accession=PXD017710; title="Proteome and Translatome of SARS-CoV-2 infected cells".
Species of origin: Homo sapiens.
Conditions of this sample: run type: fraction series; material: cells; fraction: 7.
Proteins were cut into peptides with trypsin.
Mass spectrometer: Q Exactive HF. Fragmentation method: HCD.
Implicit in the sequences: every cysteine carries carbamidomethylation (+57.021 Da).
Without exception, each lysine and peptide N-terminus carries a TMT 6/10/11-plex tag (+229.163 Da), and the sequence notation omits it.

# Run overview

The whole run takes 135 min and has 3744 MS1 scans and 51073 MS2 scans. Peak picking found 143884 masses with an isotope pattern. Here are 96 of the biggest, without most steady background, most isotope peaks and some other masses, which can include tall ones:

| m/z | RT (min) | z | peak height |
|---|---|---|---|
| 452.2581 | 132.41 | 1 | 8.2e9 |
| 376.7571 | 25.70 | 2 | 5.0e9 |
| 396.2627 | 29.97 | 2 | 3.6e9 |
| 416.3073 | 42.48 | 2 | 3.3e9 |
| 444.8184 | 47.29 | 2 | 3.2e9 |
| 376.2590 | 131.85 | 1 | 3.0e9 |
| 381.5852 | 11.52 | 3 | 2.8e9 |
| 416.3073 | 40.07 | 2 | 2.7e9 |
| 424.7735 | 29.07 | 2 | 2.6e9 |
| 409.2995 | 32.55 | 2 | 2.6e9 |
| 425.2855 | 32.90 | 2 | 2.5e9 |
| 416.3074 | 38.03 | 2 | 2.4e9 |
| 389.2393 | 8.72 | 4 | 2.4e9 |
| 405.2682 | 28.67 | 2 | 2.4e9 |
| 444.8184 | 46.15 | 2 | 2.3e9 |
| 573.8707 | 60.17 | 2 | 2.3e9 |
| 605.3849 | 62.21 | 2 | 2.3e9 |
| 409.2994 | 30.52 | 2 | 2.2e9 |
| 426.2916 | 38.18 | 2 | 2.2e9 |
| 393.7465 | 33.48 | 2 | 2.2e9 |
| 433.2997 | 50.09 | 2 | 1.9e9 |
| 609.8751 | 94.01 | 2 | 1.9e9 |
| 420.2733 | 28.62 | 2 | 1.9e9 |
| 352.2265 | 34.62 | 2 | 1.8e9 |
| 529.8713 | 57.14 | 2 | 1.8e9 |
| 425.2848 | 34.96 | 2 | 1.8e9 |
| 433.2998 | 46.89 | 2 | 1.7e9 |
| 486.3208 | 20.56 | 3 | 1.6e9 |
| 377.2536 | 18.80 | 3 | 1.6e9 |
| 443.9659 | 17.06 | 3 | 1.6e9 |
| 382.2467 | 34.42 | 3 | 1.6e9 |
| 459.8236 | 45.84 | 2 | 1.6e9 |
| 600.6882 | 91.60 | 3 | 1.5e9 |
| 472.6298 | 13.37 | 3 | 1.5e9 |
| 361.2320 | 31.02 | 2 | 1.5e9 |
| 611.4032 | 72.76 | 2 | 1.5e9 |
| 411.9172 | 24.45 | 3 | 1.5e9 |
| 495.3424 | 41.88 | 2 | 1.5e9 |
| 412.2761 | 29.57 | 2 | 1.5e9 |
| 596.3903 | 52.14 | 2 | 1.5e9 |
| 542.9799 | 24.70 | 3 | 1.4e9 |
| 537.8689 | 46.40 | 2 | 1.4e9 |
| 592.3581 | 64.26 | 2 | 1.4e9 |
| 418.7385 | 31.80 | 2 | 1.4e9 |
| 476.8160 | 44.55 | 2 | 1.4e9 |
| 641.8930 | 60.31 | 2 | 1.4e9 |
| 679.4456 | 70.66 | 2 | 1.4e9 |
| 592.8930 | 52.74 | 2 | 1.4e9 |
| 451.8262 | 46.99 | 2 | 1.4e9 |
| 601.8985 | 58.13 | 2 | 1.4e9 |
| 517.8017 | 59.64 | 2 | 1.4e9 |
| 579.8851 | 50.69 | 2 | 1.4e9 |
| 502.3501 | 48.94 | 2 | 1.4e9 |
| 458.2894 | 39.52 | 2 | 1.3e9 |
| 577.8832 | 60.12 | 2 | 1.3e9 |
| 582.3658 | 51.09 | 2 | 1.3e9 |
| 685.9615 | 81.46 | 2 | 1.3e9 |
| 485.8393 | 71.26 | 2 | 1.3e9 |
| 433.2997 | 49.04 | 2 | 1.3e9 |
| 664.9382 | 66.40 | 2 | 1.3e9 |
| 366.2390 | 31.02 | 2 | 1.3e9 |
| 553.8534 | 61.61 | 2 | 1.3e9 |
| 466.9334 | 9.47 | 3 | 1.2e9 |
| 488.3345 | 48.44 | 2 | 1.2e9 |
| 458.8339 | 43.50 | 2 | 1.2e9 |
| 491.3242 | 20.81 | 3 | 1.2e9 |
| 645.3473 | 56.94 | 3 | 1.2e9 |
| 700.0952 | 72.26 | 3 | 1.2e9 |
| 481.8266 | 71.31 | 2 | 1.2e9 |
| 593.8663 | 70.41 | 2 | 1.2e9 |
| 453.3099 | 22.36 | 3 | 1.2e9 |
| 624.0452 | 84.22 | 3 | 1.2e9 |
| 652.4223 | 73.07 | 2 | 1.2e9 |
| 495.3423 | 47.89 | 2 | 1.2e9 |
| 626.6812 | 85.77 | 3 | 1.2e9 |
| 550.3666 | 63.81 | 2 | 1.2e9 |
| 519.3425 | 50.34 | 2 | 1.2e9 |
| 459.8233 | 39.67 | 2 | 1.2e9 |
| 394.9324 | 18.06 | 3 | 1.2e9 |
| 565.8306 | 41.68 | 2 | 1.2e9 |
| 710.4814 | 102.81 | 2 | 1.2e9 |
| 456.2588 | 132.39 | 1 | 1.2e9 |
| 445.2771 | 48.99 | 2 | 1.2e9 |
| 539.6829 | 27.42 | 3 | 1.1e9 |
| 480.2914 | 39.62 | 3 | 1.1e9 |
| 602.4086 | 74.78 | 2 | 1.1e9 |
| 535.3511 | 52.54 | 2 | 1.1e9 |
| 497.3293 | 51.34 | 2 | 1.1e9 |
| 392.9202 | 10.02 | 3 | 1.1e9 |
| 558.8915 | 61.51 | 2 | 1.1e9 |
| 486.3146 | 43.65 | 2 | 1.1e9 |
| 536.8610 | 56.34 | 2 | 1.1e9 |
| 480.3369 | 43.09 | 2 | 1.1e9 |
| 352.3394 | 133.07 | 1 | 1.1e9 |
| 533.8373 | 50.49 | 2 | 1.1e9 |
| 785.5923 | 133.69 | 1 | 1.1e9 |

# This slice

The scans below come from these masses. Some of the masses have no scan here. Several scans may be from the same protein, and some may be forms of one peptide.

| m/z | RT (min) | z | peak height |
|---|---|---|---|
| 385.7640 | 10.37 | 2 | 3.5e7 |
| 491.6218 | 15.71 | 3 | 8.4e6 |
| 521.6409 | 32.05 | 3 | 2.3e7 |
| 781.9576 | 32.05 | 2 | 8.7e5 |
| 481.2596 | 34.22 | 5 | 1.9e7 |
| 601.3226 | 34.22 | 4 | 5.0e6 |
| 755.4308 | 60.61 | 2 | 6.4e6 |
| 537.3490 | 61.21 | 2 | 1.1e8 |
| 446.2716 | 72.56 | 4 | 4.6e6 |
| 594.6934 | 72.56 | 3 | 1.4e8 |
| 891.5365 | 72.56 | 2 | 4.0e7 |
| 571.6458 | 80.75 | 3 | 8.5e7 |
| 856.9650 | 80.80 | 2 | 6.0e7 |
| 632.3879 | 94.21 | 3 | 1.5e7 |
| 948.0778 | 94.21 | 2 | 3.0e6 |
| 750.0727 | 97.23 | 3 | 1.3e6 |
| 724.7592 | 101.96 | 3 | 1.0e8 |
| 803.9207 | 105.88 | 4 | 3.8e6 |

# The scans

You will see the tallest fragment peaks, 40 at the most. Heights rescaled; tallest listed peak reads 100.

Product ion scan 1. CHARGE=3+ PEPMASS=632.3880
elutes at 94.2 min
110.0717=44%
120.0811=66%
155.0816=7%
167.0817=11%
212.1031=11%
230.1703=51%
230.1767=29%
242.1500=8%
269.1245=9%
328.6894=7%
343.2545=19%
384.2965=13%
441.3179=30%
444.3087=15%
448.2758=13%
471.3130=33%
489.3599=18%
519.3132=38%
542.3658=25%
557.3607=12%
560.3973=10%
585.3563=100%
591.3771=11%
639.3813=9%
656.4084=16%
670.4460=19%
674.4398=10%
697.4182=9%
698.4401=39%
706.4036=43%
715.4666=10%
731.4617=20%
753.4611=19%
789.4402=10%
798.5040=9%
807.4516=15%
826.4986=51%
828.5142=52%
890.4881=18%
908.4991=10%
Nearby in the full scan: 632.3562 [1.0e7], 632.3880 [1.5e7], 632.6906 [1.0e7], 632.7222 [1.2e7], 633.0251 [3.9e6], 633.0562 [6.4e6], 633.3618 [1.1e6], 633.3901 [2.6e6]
Explained peaks: 585.3563 -> b3, 828.5142 -> y6, 826.4986 -> b5, 230.1703 -> intact tag, 698.4401 -> b4, 471.3130 -> b2, 731.4617 -> y5, 343.2545 -> b1, 670.4460 -> a4, 489.3599 -> y2, 557.3607 -> a3, 674.4398 -> y4, 560.3973 -> y3, 798.5040 -> a5, 697.4182 -> internal PGNAK, 269.1245 -> internal PGN
ID: LQNLQLQPGNAKL
Chance of being right: 99%
Source protein: Sterol carrier protein 2 (SCP2, P22307)

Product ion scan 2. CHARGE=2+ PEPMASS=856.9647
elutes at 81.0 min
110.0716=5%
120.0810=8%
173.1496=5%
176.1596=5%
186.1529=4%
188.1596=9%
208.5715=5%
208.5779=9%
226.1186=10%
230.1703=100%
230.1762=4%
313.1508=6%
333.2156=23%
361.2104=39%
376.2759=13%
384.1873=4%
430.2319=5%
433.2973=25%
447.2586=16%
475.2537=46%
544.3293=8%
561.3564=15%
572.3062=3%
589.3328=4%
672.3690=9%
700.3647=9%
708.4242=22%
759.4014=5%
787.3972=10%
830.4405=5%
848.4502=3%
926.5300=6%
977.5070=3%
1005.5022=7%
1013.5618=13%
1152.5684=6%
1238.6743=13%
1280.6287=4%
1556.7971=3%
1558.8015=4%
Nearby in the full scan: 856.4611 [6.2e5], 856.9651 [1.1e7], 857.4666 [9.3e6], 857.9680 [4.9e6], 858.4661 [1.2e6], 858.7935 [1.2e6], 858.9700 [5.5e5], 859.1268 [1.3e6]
Explained peaks: 230.1703 -> intact tag, 475.2537 -> b2, 361.2104 -> b1, 433.2973 -> y2, 333.2156 -> a1, 708.4242 -> y4, 447.2586 -> a2, 561.3564 -> y3, 1238.6743 -> y9, 376.2759 -> y1, 1013.5618 -> y7, 787.3972 -> b5, 226.1186 -> internal PQ, 700.3647 -> b4, 672.3690 -> a4, 544.3293 -> y3-NH3, 120.0810 -> Imm-F, 1005.5022 -> b7, 926.5300 -> y6, 1152.5684 -> b8, 313.1508 -> internal PQS, 759.4014 -> a5, 1280.6287 -> b9, 384.1873 -> internal PQSA, 572.3062 -> b3, 848.4502 -> precursor-NH3++, 977.5070 -> a7
ID: MNPQSAFFQGK
Chance of being right: 99%
Source protein: Sterol carrier protein 2 (SCP2, P22307)

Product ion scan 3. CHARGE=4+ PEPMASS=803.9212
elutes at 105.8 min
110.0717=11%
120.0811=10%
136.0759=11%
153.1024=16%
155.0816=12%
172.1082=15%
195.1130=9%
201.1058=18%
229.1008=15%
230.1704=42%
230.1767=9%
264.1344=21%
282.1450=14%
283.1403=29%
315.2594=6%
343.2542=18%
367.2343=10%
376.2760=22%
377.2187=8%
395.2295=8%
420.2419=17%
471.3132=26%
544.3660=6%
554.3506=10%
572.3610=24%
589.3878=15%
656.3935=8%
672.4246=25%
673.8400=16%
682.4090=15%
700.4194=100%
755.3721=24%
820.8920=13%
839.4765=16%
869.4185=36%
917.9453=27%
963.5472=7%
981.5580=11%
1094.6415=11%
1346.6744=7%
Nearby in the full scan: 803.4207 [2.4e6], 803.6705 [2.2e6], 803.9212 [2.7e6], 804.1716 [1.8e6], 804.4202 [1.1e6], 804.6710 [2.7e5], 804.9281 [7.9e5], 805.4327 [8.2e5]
Explained peaks: 700.4194 -> b4, 230.1704 -> intact tag, 869.4185 -> y12++, 283.1403 -> internal PGQ, 917.9453 -> y13++, 471.3132 -> b2, 672.4246 -> a4, 572.3610 -> b3, 755.3721 -> y10++, 376.2760 -> y1, 264.1344 -> internal PPS-H2O, 201.1058 -> internal PM-CO, 343.2542 -> b1, 420.2419 -> y4++, 673.8400 -> y9++, 839.4765 -> y4, 682.4090 -> b4-H2O, 229.1008 -> internal PM, 282.1450 -> internal PPS, 820.8920 -> y11++, 155.0816 -> internal PG, 981.5580 -> b7, 1094.6415 -> b8, 136.0759 -> Imm-Y, 120.0811 -> Imm-F, 554.3506 -> b3-H2O, 195.1130 -> internal PP, 395.2295 -> internal PPSL, 1346.6744 -> y9, 963.5472 -> b7-H2O, 544.3660 -> a3, 315.2594 -> a1
ID: LQTQPPSLPGQPPMYSGTFDCFRK via the M+2 peak
Chance of being right: 99%
Source protein: Mitochondrial carnitine/acylcarnitine carrier protein (SLC25A20, O43772)

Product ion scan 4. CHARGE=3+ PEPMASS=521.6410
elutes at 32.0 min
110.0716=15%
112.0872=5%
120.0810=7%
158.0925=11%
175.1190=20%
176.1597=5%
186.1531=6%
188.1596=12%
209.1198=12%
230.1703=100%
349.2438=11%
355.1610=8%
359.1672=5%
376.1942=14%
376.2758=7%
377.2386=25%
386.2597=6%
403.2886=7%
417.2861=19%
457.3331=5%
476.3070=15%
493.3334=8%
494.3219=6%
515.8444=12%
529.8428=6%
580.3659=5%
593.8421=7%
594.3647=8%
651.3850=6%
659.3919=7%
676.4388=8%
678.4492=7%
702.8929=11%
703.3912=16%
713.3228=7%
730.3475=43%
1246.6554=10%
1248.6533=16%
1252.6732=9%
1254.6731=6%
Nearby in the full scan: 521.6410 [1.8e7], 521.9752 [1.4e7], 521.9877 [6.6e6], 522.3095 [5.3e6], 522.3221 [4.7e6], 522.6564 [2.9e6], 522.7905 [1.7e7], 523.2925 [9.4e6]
Explained peaks: 230.1703 -> intact tag, 730.3475 -> y7, 377.2386 -> b1, 175.1190 -> y1, 417.2861 -> b3++, 476.3070 -> b2, 376.1942 -> y3, 349.2438 -> a1, 158.0925 -> y1-NH3, 594.3647 -> b7++, 355.1610 -> internal PGAE, 593.8421 -> y9++, 713.3228 -> y7-NH3, 120.0810 -> Imm-F, 494.3219 -> b5++, 529.8428 -> b6++, 651.3850 -> b8++, 457.3331 -> internal VK, 359.1672 -> y3-NH3, 112.0872 -> Imm-R-NH3
ID: FVKPGAENSR
Chance of being right: 99%
Source protein: Sterol carrier protein 2 (SCP2, P22307)

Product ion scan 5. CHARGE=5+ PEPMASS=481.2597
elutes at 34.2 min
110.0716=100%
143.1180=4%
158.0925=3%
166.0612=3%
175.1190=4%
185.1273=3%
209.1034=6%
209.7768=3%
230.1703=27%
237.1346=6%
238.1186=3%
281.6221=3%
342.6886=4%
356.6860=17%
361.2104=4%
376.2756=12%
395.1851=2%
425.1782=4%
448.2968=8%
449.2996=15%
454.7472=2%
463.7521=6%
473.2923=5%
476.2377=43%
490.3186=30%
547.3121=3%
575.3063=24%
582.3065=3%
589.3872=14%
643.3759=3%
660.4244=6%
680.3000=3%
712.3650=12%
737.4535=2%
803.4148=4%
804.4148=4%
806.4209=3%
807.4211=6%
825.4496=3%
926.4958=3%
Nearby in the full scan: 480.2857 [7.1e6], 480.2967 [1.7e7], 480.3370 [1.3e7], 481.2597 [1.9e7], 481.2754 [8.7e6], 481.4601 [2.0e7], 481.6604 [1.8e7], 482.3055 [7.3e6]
Explained peaks: 110.0716 -> Imm-H, 476.2377 -> b2, 490.3186 -> y2, 230.1703 -> intact tag, 575.3063 -> b3, 356.6860 -> b4++, 589.3872 -> y3, 376.2756 -> y1, 712.3650 -> b4, 237.1346 -> internal VH, 463.7521 -> b6++, 660.4244 -> y4, 209.1034 -> internal HA, 473.2923 -> y2-NH3, 361.2104 -> b1, 425.1782 -> internal HASE, 926.4958 -> b6, 825.4496 -> b5, 547.3121 -> a3, 582.3065 -> b9-H2O++, 454.7472 -> b6-H2O++
ID: MDVHITPGTHASEHAVNK
Chance of being right: 99%
Source protein: Cytosolic iron-sulfur assembly component 2B (CIAO2B, Q9Y3D0)

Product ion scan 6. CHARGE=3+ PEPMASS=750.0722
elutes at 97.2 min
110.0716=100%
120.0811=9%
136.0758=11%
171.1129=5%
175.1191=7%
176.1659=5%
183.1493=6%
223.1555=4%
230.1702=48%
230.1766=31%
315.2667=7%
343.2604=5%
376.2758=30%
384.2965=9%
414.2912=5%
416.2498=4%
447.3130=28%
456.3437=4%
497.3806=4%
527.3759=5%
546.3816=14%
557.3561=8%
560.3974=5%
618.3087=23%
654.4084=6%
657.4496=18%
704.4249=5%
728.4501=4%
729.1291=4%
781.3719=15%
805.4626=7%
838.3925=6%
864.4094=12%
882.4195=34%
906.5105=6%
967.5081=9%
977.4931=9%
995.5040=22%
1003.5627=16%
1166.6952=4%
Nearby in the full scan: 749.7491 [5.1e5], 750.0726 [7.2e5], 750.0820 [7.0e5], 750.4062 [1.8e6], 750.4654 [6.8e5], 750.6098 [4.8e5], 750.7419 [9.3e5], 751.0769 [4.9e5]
Explained peaks: 110.0716 -> Imm-H, 230.1702 -> intact tag, 882.4195 -> b5, 376.2758 -> y1, 447.3130 -> y2, 618.3087 -> b3, 995.5040 -> b6, 1003.5627 -> y8, 781.3719 -> b4, 546.3816 -> y3, 864.4094 -> b5-H2O, 136.0758 -> Imm-Y, 977.4931 -> b6-H2O, 967.5081 -> a6, 805.4626 -> y6, 906.5105 -> y7, 171.1129 -> internal VA, 416.2498 -> b1
ID: WSDYTLHLPTGSDVAK
Chance of being right: 99%
Source protein: Transmembrane protein 168 (TMEM168, Q9H0V1)

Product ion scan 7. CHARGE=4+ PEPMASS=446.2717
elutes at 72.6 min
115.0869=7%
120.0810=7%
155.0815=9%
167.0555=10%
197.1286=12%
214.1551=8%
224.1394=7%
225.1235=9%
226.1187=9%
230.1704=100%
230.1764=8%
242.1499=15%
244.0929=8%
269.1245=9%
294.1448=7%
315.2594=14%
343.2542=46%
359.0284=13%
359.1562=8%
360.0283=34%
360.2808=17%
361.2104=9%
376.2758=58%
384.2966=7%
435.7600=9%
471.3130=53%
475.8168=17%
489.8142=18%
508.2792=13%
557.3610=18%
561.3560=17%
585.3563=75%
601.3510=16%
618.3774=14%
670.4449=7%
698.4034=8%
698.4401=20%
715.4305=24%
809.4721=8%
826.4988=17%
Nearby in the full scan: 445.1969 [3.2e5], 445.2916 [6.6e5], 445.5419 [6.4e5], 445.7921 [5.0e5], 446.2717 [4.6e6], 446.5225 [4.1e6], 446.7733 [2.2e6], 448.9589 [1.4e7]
Against scan 1, this peptide measures about 113.08 Da lighter. Shared peaks include that scan's b1, b2, b3, b4 and b5. Moved by the same mass: scan 1's y2 to 376.2758 (y1 here), y4 to 561.3560 (y3 here), y5 to 618.3774 (y4 here), y6 to 715.4305 (y5 here).
Explained peaks: 230.1704 -> intact tag, 585.3563 -> b3, 376.2758 -> y1, 471.3130 -> b2, 343.2542 -> b1, 715.4305 -> y5, 698.4401 -> b4, 557.3610 -> a3, 561.3560 -> y3, 826.4988 -> b5, 601.3510 -> y4-NH3, 242.1499 -> internal LQ, 315.2594 -> a1, 618.3774 -> y4, 269.1245 -> internal PGN, 226.1187 -> internal QP, 155.0815 -> internal PG, 698.4034 -> y5-NH3, 809.4721 -> b5-NH3, 214.1551 -> internal LQ-CO, 670.4449 -> a4
ID: LQNLQLQPGNAK
Chance of being right: 99%
Source protein: Sterol carrier protein 2 (SCP2, P22307)

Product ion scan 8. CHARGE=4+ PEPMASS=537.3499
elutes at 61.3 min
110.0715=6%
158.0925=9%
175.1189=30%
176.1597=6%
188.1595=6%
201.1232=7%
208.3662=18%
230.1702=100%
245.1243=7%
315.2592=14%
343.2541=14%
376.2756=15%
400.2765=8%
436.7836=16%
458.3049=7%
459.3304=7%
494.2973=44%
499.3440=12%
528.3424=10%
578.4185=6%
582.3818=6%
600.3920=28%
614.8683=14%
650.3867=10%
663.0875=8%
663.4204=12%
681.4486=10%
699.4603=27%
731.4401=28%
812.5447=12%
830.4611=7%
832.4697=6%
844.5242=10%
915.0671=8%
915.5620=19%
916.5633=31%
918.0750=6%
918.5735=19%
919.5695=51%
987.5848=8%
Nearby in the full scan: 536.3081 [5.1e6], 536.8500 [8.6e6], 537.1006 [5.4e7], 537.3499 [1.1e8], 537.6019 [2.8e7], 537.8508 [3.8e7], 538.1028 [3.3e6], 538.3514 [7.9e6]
Explained peaks: nothing assigned
ID: no reliable match
Seems to contain ions of: IGVTVLSR, charge 2, m/z 537.35; its peaks: 175.1189 -> y1, 400.2765 -> b2, 499.3440 -> b3, 600.3920 -> b4, 699.4603 -> b5, 731.4401 -> y7, 812.5447 -> b6

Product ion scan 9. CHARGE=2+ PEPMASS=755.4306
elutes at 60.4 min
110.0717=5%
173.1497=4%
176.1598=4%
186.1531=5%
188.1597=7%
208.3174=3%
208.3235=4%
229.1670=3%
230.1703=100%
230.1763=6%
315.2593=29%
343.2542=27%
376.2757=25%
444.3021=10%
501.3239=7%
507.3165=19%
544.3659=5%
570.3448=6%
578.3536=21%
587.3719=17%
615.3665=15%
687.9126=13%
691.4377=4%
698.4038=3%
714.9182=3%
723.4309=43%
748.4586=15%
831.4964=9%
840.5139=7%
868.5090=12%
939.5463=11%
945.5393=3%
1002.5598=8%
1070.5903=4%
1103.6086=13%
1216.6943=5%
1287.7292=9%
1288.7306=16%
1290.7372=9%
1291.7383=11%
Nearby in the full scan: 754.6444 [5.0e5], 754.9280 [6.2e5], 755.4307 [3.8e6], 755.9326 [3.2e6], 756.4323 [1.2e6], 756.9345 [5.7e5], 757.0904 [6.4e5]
Explained peaks: 230.1703 -> intact tag, 723.4309 -> precursor-CH4SO++, 315.2593 -> a1, 343.2542 -> b1, 376.2757 -> y1, 578.3536 -> y3, 507.3165 -> y2, 587.3719 -> a4, 615.3665 -> b4, 748.4586 -> y5, 1103.6086 -> y9-CH4SO, 868.5090 -> b7-CH4SO, 939.5463 -> b8-CH4SO, 444.3021 -> b2, 831.4964 -> y6-CH4SO, 1002.5598 -> y8-CH4SO, 501.3239 -> b3, 1070.5903 -> b9-CH4SO, 691.4377 -> y4, 945.5393 -> y7-CH4SO, 698.4038 -> b5-CH4SO
ID: ITGNM[Oxidation]GLAMK
Chance of being right: 99%
Source protein: Sterol carrier protein 2 (SCP2, P22307)

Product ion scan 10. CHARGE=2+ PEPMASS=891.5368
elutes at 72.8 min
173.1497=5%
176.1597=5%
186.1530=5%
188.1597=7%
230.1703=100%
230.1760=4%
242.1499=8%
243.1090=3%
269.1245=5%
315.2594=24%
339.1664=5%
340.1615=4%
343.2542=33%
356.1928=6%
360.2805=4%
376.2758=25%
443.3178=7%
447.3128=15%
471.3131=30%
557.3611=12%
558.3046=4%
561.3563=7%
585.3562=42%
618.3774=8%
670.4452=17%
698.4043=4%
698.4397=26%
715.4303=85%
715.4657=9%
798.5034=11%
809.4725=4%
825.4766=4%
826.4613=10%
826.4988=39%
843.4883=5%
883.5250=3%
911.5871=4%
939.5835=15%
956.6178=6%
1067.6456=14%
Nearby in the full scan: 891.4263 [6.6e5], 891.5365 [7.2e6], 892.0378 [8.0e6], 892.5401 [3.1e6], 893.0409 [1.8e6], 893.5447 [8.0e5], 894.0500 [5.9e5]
Same neutral mass as scan 7, in a different charge state and at about the same time. Shared peaks include scan 7's b2, b3, b4, b5, y1, y3, y4 and y5.
Explained peaks: 230.1703 -> intact tag, 715.4303 -> y5, 585.3562 -> b3, 826.4988 -> b5, 343.2542 -> b1, 471.3131 -> b2, 698.4397 -> b4, 376.2758 -> y1, 315.2594 -> a1, 670.4452 -> a4, 939.5835 -> b6, 447.3128 -> y2, 1067.6456 -> b7, 557.3611 -> a3, 798.5034 -> a5, 826.4613 -> y6-NH3, 618.3774 -> y4, 242.1499 -> internal LQ, 443.3178 -> a2, 561.3563 -> y3, 356.1928 -> internal QNL, 843.4883 -> y6, 269.1245 -> internal PGN, 809.4725 -> b5-NH3, 340.1615 -> internal PGNA, 698.4043 -> y5-NH3, 911.5871 -> a6, 243.1090 -> internal QN
ID: LQNLQLQPGNAK
Chance of being right: 99%
Source protein: Sterol carrier protein 2 (SCP2, P22307)

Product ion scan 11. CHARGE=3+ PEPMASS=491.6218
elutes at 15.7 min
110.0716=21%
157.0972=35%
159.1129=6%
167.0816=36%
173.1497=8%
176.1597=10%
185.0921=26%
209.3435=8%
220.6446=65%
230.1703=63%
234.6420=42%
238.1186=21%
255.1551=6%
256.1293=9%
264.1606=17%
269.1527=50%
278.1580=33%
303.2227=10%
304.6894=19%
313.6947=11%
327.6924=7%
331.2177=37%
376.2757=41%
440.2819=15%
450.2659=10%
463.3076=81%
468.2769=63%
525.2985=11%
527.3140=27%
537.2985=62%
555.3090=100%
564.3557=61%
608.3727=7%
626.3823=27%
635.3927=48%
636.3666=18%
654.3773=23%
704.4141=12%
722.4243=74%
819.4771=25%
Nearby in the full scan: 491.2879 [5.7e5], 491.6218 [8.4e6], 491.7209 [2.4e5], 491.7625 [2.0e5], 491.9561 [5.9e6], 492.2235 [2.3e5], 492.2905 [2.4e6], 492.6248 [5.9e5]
Explained peaks: 555.3090 -> b3, 463.3076 -> y2, 722.4243 -> y5, 230.1703 -> intact tag, 468.2769 -> b2, 537.2985 -> b3-H2O, 564.3557 -> y3, 269.1527 -> b3-H2O++, 635.3927 -> y4, 234.6420 -> b2++, 376.2757 -> y1, 331.2177 -> b1, 167.0816 -> internal PS-H2O, 157.0972 -> internal PS-CO, 278.1580 -> b3++, 527.3140 -> a3, 626.3823 -> a4, 185.0921 -> internal PS, 819.4771 -> y6, 654.3773 -> b4, 110.0716 -> Imm-H, 238.1186 -> internal PSA-H2O, 636.3666 -> b4-H2O, 440.2819 -> a2, 704.4141 -> y5-H2O, 450.2659 -> b2-H2O, 303.2227 -> a1, 256.1293 -> internal PSA, 327.6924 -> b4++
ID: THSVPSATSK
Chance of being right: 99%
Source protein: Aftiphilin (AFTPH, Q6ULP2)

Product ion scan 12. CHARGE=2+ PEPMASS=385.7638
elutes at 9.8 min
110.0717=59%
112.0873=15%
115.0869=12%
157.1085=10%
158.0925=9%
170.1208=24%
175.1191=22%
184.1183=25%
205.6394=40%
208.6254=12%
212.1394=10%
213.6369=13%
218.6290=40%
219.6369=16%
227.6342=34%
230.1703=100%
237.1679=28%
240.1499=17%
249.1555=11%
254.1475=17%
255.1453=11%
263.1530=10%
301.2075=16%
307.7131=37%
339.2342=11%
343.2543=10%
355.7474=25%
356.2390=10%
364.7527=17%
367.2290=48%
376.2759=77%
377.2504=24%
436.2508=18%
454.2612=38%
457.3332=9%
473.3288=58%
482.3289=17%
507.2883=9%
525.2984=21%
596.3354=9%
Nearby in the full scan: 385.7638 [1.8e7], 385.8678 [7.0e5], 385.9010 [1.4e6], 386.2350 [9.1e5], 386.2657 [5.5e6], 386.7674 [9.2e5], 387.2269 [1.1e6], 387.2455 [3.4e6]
Explained peaks: nothing assigned
ID: unknown

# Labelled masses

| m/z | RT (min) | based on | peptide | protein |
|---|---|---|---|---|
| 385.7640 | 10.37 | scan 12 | unlabelled | - |
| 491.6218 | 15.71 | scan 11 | THSVPSATSK | AFTPH |
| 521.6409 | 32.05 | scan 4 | FVKPGAENSR | SCP2 |
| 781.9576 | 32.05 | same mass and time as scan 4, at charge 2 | FVKPGAENSR | SCP2 |
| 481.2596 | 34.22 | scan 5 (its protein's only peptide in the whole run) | MDVHITPGTHASEHAVNK | CIAO2B (rests on one peptide) |
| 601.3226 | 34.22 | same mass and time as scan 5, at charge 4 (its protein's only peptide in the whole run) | MDVHITPGTHASEHAVNK | CIAO2B (rests on one peptide) |
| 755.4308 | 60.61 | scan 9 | ITGNM[Oxidation]GLAMK | SCP2 |
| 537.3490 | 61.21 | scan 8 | unlabelled | - |
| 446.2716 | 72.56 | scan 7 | LQNLQLQPGNAK | SCP2 |
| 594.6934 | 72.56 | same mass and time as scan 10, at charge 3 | LQNLQLQPGNAK | SCP2 |
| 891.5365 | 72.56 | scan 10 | LQNLQLQPGNAK | SCP2 |
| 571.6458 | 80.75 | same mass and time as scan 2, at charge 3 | MNPQSAFFQGK | SCP2 |
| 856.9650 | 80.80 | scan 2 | MNPQSAFFQGK | SCP2 |
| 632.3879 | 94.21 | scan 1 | LQNLQLQPGNAKL | SCP2 |
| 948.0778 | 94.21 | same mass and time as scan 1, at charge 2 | LQNLQLQPGNAKL | SCP2 |
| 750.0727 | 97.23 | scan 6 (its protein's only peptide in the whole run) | WSDYTLHLPTGSDVAK | TMEM168 (rests on one peptide) |
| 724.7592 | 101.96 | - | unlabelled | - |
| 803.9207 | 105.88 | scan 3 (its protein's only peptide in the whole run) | LQTQPPSLPGQPPMYSGTFDCFRK via the M+2 peak | SLC25A20 (rests on one peptide) |

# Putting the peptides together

- Scans 1, 2, 4, 7, 9 and 10: 5 peptides of Sterol carrier protein 2 (SCP2, P22307). These scans cover residues 24-33, 512-522 and 525-547 of its 547 residues.